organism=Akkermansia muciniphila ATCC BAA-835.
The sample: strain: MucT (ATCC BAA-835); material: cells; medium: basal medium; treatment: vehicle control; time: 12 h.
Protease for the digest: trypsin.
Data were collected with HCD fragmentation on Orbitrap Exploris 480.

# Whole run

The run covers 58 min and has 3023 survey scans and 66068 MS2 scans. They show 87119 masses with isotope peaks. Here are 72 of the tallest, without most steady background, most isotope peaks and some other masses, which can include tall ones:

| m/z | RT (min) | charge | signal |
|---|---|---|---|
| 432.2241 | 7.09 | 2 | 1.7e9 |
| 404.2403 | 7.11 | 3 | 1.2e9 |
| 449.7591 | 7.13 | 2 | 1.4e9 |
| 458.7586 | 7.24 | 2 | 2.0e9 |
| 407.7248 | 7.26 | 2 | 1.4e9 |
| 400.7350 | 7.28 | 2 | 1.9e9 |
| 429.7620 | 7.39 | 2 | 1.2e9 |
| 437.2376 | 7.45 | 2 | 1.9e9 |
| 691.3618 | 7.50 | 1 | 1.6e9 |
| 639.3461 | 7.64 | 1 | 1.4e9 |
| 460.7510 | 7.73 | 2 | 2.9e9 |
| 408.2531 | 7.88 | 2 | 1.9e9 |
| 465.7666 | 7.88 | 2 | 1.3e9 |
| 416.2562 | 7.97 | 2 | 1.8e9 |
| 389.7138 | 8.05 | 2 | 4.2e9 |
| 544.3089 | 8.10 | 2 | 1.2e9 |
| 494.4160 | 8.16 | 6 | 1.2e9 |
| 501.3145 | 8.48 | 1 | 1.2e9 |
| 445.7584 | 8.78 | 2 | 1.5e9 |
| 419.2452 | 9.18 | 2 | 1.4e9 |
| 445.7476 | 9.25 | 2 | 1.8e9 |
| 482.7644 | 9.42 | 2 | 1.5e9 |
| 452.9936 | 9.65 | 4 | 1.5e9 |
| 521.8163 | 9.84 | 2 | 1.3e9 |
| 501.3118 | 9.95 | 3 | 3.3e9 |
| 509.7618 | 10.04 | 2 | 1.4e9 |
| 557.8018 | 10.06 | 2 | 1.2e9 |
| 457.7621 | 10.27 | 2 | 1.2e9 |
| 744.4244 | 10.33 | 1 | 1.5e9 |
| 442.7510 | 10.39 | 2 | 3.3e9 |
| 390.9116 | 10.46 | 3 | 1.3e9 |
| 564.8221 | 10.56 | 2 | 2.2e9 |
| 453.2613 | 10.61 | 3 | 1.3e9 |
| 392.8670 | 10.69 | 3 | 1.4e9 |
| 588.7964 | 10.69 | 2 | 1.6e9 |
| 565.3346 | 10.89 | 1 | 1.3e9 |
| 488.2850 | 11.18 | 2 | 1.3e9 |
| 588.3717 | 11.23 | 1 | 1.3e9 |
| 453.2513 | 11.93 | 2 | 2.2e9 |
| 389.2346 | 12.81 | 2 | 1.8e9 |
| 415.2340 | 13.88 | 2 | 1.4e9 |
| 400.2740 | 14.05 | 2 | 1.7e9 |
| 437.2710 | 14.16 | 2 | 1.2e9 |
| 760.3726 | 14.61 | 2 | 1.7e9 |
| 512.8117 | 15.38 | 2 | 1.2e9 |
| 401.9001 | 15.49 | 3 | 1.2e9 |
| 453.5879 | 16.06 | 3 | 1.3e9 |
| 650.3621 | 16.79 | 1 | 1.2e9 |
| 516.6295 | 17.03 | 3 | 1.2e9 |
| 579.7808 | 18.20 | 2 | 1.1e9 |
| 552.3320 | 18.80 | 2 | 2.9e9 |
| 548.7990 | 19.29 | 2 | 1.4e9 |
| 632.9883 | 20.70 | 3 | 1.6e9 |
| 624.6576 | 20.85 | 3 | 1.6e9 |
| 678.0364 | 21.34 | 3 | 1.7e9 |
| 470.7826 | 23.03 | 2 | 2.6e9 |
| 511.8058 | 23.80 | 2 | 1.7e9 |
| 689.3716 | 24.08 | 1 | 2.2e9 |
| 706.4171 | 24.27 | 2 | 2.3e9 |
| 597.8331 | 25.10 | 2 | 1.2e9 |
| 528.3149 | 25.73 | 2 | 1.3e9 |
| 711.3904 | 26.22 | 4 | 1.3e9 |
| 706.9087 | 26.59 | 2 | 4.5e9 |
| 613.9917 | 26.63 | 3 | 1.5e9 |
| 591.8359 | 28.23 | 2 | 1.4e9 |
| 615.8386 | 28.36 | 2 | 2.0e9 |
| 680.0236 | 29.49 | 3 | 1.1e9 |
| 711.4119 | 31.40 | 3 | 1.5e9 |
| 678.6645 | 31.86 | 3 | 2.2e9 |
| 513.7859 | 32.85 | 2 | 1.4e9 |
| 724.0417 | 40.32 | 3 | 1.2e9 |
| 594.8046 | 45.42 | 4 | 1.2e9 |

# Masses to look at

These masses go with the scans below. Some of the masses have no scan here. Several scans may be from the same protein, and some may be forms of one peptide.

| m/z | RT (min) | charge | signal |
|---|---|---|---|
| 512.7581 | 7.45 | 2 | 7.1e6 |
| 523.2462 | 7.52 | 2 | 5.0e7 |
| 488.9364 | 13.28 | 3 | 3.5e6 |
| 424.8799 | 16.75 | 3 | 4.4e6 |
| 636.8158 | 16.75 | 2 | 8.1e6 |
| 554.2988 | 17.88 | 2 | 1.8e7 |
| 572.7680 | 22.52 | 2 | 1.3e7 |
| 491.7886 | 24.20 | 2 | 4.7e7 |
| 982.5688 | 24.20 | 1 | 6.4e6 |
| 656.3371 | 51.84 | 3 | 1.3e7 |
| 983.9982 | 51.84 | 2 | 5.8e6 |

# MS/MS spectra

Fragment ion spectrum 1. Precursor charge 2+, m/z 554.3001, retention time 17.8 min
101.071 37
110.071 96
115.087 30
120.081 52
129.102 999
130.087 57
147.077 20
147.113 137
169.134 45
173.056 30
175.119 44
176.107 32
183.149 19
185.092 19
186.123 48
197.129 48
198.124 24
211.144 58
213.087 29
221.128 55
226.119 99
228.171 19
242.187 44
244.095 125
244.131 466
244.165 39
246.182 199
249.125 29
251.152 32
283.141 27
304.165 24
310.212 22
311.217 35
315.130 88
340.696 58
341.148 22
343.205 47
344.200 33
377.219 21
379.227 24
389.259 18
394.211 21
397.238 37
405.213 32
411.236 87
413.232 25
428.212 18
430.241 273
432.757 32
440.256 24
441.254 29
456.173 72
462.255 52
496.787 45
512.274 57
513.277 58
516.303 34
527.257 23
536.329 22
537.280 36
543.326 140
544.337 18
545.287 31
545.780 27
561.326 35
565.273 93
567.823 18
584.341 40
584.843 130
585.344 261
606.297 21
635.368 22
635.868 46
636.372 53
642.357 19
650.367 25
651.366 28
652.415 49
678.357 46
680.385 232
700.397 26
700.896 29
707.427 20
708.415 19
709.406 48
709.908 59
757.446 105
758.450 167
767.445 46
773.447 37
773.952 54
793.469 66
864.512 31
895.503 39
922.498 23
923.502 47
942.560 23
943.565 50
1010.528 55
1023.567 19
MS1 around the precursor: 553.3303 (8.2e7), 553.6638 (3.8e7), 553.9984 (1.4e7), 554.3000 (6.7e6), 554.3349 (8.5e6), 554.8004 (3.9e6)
Candidate: DGAALHIPASR
Match confidence: very high
Protein: DUF58 domain-containing protein (Amuc_2120, B2UPQ1)
Marked peaks: [(110.071, "immonium H"), (173.056, "b2"), (175.119, "y1"), (244.095, "b3"), (283.141, "b6^2"), (315.130, "b4"), (340.696, "y6^2"), (397.238, "y7^2"), (428.212, "b5"), (430.241, "y4"), (432.757, "y8^2"), (496.787, "y10^2"), (537.280, "a6"), (543.326, "y5"), (565.273, "b6"), (650.367, "a7"), (678.357, "b7"), (680.385, "y6"), (793.469, "y7"), (864.512, "y8")]
Probable co-eluting peptide: IKFTPQGKPVVTDVK, charge 3, m/z 552.99; its peaks: y1 147.113, b2 242.187, y2 246.182, y4 462.255, y5 561.326, y7 757.446, y9 942.560

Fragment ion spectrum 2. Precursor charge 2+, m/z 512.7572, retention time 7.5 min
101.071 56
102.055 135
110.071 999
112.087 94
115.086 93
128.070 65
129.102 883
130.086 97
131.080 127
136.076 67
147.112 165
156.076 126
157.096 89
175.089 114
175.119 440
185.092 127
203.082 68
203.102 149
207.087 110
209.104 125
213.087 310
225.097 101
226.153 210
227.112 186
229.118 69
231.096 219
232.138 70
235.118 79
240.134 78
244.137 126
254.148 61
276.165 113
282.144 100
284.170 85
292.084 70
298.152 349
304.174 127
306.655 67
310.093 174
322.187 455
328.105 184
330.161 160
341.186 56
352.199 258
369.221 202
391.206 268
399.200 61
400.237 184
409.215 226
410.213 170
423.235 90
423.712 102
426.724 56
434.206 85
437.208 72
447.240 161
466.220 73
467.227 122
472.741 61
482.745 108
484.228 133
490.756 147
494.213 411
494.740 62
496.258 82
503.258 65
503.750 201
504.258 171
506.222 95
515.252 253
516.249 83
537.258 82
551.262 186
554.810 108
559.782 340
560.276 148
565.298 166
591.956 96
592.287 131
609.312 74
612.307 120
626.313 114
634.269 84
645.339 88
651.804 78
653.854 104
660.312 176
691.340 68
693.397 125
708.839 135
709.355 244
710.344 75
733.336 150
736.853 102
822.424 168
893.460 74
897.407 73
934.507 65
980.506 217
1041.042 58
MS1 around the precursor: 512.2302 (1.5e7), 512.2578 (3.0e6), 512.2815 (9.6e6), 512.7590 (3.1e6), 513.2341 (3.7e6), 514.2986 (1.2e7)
Candidate: KYVAGDDTR
Match confidence: high
Protein: DUF58 domain-containing protein (Amuc_2120, B2UPQ1)
Marked peaks: [(112.087, "immonium R-NH3"), (136.076, "immonium Y"), (175.119, "y1"), (276.165, "y2"), (503.750, "parent-H2O^2"), (506.222, "y4"), (634.269, "y6"), (733.336, "y7")]

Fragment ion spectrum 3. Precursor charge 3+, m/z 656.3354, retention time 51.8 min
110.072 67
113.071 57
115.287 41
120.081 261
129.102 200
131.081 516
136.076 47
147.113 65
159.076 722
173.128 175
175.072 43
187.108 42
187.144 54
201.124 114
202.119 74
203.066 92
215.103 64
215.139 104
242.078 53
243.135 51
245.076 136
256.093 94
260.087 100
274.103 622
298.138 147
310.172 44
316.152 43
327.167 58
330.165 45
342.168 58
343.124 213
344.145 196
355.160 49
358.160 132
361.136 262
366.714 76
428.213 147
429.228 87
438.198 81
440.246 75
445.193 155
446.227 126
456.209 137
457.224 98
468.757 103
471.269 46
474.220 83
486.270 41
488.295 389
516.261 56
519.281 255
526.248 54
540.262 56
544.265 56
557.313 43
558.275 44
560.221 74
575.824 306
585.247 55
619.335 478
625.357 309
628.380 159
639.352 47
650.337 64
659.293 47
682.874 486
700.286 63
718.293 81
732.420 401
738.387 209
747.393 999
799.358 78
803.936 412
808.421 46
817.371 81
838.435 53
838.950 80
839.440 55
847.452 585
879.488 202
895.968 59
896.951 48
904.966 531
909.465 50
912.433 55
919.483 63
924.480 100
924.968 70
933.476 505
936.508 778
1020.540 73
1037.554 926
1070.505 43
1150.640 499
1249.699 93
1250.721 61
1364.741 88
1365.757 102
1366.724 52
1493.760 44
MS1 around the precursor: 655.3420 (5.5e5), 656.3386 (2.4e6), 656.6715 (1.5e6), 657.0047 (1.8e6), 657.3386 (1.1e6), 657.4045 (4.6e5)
Candidate: TGDSLEDVLTGFLMGRQK
Match confidence: very high
Protein: DUF58 domain-containing protein (Amuc_2120, B2UPQ1)
Marked peaks: [(120.081, "immonium F"), (129.102, "y1-H2O"), (131.081, "a2"), (147.113, "y1"), (159.076, "b2"), (173.128, "SL-CO internal"), (175.072, "DS-CO internal"), (187.108, "DV-CO internal"), (187.144, "LT-CO internal"), (201.124, "SL internal"), (203.066, "DS internal"), (215.103, "DV internal"), (215.139, "LT internal"), (242.078, "GDS-H2O internal"), (243.135, "LE internal"), (245.076, "ED internal"), (256.093, "b3-H2O"), (260.087, "GDS internal"), (274.103, "b3"), (298.138, "DSL-H2O internal"), (310.172, "y5^2"), (316.152, "DSL internal"), (330.165, "SLE internal"), (343.124, "b4-H2O"), (344.145, "EDV internal"), (358.160, "LED internal"), (361.136, "b4"), (366.714, "y6^2"), (440.246, "y7^2"), (445.193, "DSLE internal"), (446.227, "a5"), (456.209, "b5-H2O"), (468.757, "y8^2"), (471.269, "y4-NH3"), (474.220, "b5"), (488.295, "y4"), (519.281, "y9^2"), (575.824, "y10^2"), (585.247, "b6-H2O"), (619.335, "y5"), (625.357, "y11^2"), (650.337, "parent-H2O^3"), (682.874, "y12^2"), (700.286, "b7-H2O"), (718.293, "b7"), (732.420, "y6"), (738.387, "y13-H2O^2"), (747.393, "y13^2"), (803.936, "y14^2"), (847.452, "y15^2"), (879.488, "y7"), (895.968, "y16-H2O^2"), (904.966, "y16^2"), (912.433, "b9-H2O"), (919.483, "y8-NH3"), (924.480, "y17-H2O^2"), (924.968, "y17-NH3^2"), (933.476, "y17^2"), (936.508, "y8"), (1020.540, "y9-NH3"), (1037.554, "y9"), (1070.505, "b11-H2O"), (1150.640, "y10"), (1249.699, "y11"), (1364.741, "y12")]

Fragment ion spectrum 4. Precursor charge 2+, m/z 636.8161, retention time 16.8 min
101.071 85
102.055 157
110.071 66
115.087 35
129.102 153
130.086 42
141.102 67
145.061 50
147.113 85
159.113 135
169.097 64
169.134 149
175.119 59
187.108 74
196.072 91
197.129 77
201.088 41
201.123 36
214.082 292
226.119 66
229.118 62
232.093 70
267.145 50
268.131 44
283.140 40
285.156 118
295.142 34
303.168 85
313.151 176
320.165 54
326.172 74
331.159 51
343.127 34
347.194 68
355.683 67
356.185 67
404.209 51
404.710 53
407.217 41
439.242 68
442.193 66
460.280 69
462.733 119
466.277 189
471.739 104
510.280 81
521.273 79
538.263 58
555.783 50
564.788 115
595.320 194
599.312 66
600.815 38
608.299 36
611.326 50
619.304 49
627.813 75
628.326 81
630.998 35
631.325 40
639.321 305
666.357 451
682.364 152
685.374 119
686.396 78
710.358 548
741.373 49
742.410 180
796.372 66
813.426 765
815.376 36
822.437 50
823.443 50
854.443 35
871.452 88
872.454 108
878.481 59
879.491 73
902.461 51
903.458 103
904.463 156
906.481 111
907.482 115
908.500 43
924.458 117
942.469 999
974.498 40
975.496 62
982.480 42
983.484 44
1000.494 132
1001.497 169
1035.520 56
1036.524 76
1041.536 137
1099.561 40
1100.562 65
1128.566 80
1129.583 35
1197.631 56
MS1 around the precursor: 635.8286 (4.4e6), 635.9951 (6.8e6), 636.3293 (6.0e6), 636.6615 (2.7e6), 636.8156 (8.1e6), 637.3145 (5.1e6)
Candidate: GSSVEFAEYRK
Match confidence: very high
Protein: DUF58 domain-containing protein (Amuc_2120, B2UPQ1)
Marked peaks: [(102.055, "immonium E"), (129.102, "y1-H2O"), (130.086, "y1-NH3"), (145.061, "b2"), (147.113, "y1"), (159.113, "SV-CO internal"), (169.097, "SV-H2O internal"), (187.108, "SV internal"), (201.088, "AE internal"), (201.123, "VE-CO internal"), (214.082, "b3-H2O"), (229.118, "VE internal"), (232.093, "b3"), (303.168, "a4"), (313.151, "b4-H2O"), (331.159, "b4"), (407.217, "y6^2"), (442.193, "b5-H2O"), (462.733, "y7-H2O^2"), (466.277, "y3"), (471.739, "y7^2"), (521.273, "y8^2"), (555.783, "y9-H2O^2"), (564.788, "y9^2"), (595.320, "y4"), (608.299, "y10^2"), (627.813, "parent-H2O^2"), (666.357, "y5"), (813.426, "y6"), (924.458, "y7-H2O"), (942.469, "y7"), (1041.536, "y8"), (1128.566, "y9")]
Probable co-eluting peptide: RGPQAEAPVEEGPQLAEK, charge 3, m/z 635.99; its peaks: y3 347.194, b4 439.242, y4 460.280, b5 510.280, b6 639.321, b7 710.358, y7 742.410, y8 871.452, b9 906.481, y9 1000.494, b10 1035.520, y10 1099.561

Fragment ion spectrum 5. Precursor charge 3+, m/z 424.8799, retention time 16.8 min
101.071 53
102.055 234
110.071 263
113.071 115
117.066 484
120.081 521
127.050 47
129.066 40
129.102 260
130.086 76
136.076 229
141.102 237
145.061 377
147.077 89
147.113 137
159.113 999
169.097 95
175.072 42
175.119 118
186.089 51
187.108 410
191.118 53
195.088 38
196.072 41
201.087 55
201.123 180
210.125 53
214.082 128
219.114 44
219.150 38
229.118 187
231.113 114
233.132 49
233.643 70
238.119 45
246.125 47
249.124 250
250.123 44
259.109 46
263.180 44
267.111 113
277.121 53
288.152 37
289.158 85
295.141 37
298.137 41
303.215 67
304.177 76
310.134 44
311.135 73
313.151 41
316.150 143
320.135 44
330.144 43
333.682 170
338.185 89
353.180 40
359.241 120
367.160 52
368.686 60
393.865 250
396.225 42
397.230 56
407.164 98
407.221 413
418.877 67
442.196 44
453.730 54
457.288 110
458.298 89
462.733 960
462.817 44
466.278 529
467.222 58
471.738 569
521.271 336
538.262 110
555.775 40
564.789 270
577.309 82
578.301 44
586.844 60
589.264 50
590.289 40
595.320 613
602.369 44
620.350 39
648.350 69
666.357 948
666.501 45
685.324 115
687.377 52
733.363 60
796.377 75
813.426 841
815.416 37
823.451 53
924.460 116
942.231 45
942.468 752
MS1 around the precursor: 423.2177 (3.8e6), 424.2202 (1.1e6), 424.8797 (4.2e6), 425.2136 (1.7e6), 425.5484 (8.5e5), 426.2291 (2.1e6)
Same neutral mass as scan 4, at another charge and at about the same time. The peaks in common include scan 4's y4, y5, y6, y6^2, y7, y7^2, y8^2 and y9^2.
Candidate: GSSVEFAEYRK
Match confidence: very high
Protein: DUF58 domain-containing protein (Amuc_2120, B2UPQ1)
Marked peaks: [(102.055, "immonium E"), (117.066, "a2"), (120.081, "immonium F"), (127.050, "b2-H2O"), (129.102, "y1-H2O"), (130.086, "y1-NH3"), (136.076, "immonium Y"), (145.061, "b2"), (147.077, "SS-CO internal"), (147.113, "y1"), (159.113, "SV-CO internal"), (169.097, "SV-H2O internal"), (175.072, "SS internal"), (187.108, "SV internal"), (191.118, "FA-CO internal"), (201.087, "AE internal"), (201.123, "VE-CO internal"), (214.082, "b3-H2O"), (219.114, "FA internal"), (229.118, "VE internal"), (233.643, "y3^2"), (249.124, "EF-CO internal"), (259.109, "EF-H2O internal"), (277.121, "EF internal"), (289.158, "y4-H2O^2"), (298.137, "SVE-H2O internal"), (303.215, "y2"), (313.151, "b4-H2O"), (316.150, "SVE internal"), (333.682, "y5^2"), (407.221, "y6^2"), (418.877, "parent-H2O^3"), (442.196, "b5-H2O"), (462.733, "y7-H2O^2"), (466.278, "y3"), (471.738, "y7^2"), (521.271, "y8^2"), (564.789, "y9^2"), (577.309, "y4-H2O"), (589.264, "b6-H2O"), (595.320, "y4"), (648.350, "y5-H2O"), (666.357, "y5"), (813.426, "y6"), (924.460, "y7-H2O"), (942.468, "y7")]

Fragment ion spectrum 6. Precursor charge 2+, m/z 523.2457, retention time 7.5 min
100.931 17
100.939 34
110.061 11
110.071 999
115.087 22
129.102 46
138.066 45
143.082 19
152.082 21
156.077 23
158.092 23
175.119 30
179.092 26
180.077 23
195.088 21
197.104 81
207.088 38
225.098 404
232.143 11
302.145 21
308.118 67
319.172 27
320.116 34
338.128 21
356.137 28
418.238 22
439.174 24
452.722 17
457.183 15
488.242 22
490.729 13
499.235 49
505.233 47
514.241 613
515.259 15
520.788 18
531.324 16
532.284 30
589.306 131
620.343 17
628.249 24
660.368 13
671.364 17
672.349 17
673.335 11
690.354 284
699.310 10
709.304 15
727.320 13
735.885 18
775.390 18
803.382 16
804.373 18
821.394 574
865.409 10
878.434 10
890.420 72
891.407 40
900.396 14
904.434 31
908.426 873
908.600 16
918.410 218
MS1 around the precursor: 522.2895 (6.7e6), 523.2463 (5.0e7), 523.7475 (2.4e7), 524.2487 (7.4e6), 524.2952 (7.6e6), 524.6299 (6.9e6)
Candidate: HSMTGNVSGR
Match confidence: very high
Protein: DUF58 domain-containing protein (Amuc_2120, B2UPQ1)
Marked peaks: [(110.071, "immonium H"), (158.092, "y1-NH3"), (175.119, "y1"), (197.104, "a2"), (207.088, "b2-H2O"), (225.098, "b2"), (232.143, "y2"), (302.145, "y3-NH3"), (319.172, "y3"), (338.128, "b3-H2O"), (356.137, "b3"), (418.238, "y4"), (439.174, "b4-H2O"), (457.183, "b4"), (514.241, "parent-H2O^2"), (515.259, "y5-NH3"), (532.284, "y5"), (589.306, "y6"), (628.249, "b6"), (672.349, "y7-H2O"), (690.354, "y7"), (709.304, "b7-H2O"), (727.320, "b7"), (803.382, "y8-H2O"), (804.373, "y8-NH3"), (821.394, "y8"), (890.420, "y9-H2O"), (891.407, "y9-NH3"), (908.426, "y9")]
Probable co-eluting peptide: AAEDEVKER, charge 2, m/z 523.76; its peaks: b2 143.082, y4 531.324, y5 660.368, y6 775.390, y7 904.434

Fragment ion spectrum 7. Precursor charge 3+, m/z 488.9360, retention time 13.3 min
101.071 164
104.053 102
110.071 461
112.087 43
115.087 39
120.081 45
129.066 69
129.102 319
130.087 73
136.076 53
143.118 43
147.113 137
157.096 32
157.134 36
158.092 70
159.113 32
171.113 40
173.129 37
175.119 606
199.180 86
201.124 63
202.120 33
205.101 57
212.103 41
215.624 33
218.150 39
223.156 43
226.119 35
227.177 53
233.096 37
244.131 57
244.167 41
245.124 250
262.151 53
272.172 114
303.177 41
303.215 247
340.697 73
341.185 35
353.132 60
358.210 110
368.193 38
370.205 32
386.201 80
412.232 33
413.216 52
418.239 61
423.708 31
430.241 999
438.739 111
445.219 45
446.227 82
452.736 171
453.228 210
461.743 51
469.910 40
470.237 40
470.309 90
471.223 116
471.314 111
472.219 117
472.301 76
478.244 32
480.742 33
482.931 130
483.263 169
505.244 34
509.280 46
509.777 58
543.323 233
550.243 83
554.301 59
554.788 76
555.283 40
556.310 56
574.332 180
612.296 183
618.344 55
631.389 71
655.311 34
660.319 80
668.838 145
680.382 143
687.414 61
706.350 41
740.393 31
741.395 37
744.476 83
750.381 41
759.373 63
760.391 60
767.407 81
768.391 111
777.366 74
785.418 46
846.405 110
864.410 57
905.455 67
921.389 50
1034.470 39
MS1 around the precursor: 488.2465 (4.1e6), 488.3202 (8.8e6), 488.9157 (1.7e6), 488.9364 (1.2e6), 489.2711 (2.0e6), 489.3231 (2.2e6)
Relative to scan 1, this peptide measures about 357.20 Da heavier. The peaks in common include scan 1's y1, y4, y5, y6 and y6^2. Moved by the same mass, divided by the ion's charge: that scan's b5 to 785.418 (b8 here), b6^2 to 461.743 (b9^2 here).
Candidate: QTKDGAALHIPASR
Match confidence: very high
Protein: DUF58 domain-containing protein (Amuc_2120, B2UPQ1)
Marked peaks: [(101.071, "a1"), (110.071, "immonium H"), (112.087, "immonium R-NH3"), (129.066, "GA internal"), (158.092, "y1-NH3"), (175.119, "y1"), (202.120, "a2"), (212.103, "b2-H2O"), (215.624, "y4^2"), (244.131, "KD internal"), (245.124, "y2-NH3"), (262.151, "y2"), (340.697, "y6^2"), (341.185, "b3-NH3"), (358.210, "b3"), (412.232, "y4-H2O"), (413.216, "y4-NH3"), (430.241, "y4"), (452.736, "b9-H2O^2"), (453.228, "b9-NH3^2"), (461.743, "b9^2"), (482.931, "parent-H2O^3"), (483.263, "parent-NH3^3"), (509.280, "b10-H2O^2"), (509.777, "b10-NH3^2"), (543.323, "y5"), (554.301, "y11^2"), (618.344, "y12^2"), (655.311, "b7-NH3"), (680.382, "y6"), (767.407, "b8-H2O"), (768.391, "b8-NH3"), (785.418, "b8"), (905.455, "b9-NH3")]

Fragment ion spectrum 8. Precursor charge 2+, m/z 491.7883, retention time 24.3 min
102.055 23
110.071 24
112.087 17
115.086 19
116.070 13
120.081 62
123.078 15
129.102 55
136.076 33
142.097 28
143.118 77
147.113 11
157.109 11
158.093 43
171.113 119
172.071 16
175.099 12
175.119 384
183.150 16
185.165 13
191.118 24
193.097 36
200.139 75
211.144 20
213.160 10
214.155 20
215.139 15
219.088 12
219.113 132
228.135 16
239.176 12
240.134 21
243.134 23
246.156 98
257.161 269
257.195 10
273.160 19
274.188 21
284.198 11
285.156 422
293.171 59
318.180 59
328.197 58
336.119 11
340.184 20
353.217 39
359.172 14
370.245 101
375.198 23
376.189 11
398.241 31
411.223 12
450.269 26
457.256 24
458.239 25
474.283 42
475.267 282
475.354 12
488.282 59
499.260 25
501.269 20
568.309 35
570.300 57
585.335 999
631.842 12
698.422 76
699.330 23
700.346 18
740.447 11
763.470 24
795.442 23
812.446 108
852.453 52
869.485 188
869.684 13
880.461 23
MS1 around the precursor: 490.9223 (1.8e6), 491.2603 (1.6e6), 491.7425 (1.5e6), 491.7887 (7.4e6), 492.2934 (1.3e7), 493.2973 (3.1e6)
Candidate: LGNLPLEAR
Match confidence: very high
Protein: DUF58 domain-containing protein (Amuc_2120, B2UPQ1)
Marked peaks: [(102.055, "immonium E"), (112.087, "immonium R-NH3"), (143.118, "a2"), (157.109, "y1-H2O"), (158.093, "y1-NH3"), (171.113, "b2"), (172.071, "GN internal"), (175.119, "y1"), (183.150, "LP-CO internal"), (200.139, "NL-CO internal"), (211.144, "LP internal"), (215.139, "LE-CO internal"), (228.135, "NL internal"), (243.134, "LE internal"), (246.156, "y2"), (257.161, "a3"), (285.156, "b3"), (293.171, "y5^2"), (340.184, "PLE internal"), (370.245, "a4"), (375.198, "y3"), (398.241, "b4"), (411.223, "PLEA internal"), (488.282, "y4"), (568.309, "y5-NH3"), (585.335, "y5"), (698.422, "y6"), (795.442, "y7-NH3"), (852.453, "y8-NH3"), (869.485, "y8")]

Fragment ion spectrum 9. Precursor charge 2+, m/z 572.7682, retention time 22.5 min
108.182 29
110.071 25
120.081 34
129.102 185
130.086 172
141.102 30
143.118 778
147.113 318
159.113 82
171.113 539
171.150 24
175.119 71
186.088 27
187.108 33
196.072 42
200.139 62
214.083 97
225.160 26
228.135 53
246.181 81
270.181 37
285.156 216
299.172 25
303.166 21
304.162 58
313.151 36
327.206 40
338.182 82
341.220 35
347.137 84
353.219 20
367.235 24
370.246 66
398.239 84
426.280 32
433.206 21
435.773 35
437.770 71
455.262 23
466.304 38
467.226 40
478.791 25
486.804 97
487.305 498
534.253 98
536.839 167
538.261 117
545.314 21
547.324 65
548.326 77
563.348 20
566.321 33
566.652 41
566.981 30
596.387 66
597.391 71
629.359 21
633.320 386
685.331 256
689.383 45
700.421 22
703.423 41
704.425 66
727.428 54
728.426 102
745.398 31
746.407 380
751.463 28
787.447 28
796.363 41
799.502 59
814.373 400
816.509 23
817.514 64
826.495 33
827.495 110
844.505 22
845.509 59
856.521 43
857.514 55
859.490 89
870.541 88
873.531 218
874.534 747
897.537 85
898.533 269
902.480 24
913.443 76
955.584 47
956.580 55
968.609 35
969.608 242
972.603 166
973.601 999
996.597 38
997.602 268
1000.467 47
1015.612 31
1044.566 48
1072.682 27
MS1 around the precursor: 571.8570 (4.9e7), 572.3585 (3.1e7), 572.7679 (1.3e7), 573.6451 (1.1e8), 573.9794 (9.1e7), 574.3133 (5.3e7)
Compared with scan 4, this peptide measures about 128.10 Da lighter. Shifted by that mass: that scan's y3 to 338.182 (y2 here), y4 to 467.226 (y3 here), y5 to 538.261 (y4 here), y6 to 685.331 (y5 here), y7 to 814.373 (y6 here).
Candidate: GSSVEFAEYR
Match confidence: high
Protein: DUF58 domain-containing protein (Amuc_2120, B2UPQ1)
Marked peaks: [(120.081, "immonium F"), (175.119, "y1"), (214.083, "b3-H2O"), (313.151, "b4-H2O"), (338.182, "y2"), (467.226, "y3"), (538.261, "y4"), (685.331, "y5"), (796.363, "y6-H2O"), (814.373, "y6"), (913.443, "y7"), (1000.467, "y8")]
Probable co-eluting peptide: AVVGLRPGFVK, charge 2, m/z 571.86; its peaks: y1 147.113, b2 171.113, y2 246.181, b3 270.181, y5 547.324, b6 596.387, y6 703.423, y7 816.509, y8 873.531, y9 972.603, b10 996.597

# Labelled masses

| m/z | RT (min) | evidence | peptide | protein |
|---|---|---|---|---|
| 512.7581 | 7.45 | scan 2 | KYVAGDDTR | DUF58 domain-containing protein (B2UPQ1) |
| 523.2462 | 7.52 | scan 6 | HSMTGNVSGR | DUF58 domain-containing protein (B2UPQ1) |
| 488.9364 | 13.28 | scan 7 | QTKDGAALHIPASR | DUF58 domain-containing protein (B2UPQ1) |
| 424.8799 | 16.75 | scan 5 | GSSVEFAEYRK | DUF58 domain-containing protein (B2UPQ1) |
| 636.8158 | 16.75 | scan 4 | GSSVEFAEYRK | DUF58 domain-containing protein (B2UPQ1) |
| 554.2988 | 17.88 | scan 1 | DGAALHIPASR | DUF58 domain-containing protein (B2UPQ1) |
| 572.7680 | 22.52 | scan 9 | GSSVEFAEYR | DUF58 domain-containing protein (B2UPQ1) |
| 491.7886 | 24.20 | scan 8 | LGNLPLEAR | DUF58 domain-containing protein (B2UPQ1) |
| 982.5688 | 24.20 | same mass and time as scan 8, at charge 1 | LGNLPLEAR | DUF58 domain-containing protein (B2UPQ1) |
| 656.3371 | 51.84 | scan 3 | TGDSLEDVLTGFLMGRQK | DUF58 domain-containing protein (B2UPQ1) |
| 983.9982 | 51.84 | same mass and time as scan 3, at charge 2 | TGDSLEDVLTGFLMGRQK | DUF58 domain-containing protein (B2UPQ1) |

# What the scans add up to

- Scans 1, 2, 3, 4, 5, 6, 7, 8 and 9: 8 peptides of DUF58 domain-containing protein (Amuc_2120, B2UPQ1). These scans cover residues 12-30, 37-55, 130-143 and 278-295 of its 300 residues.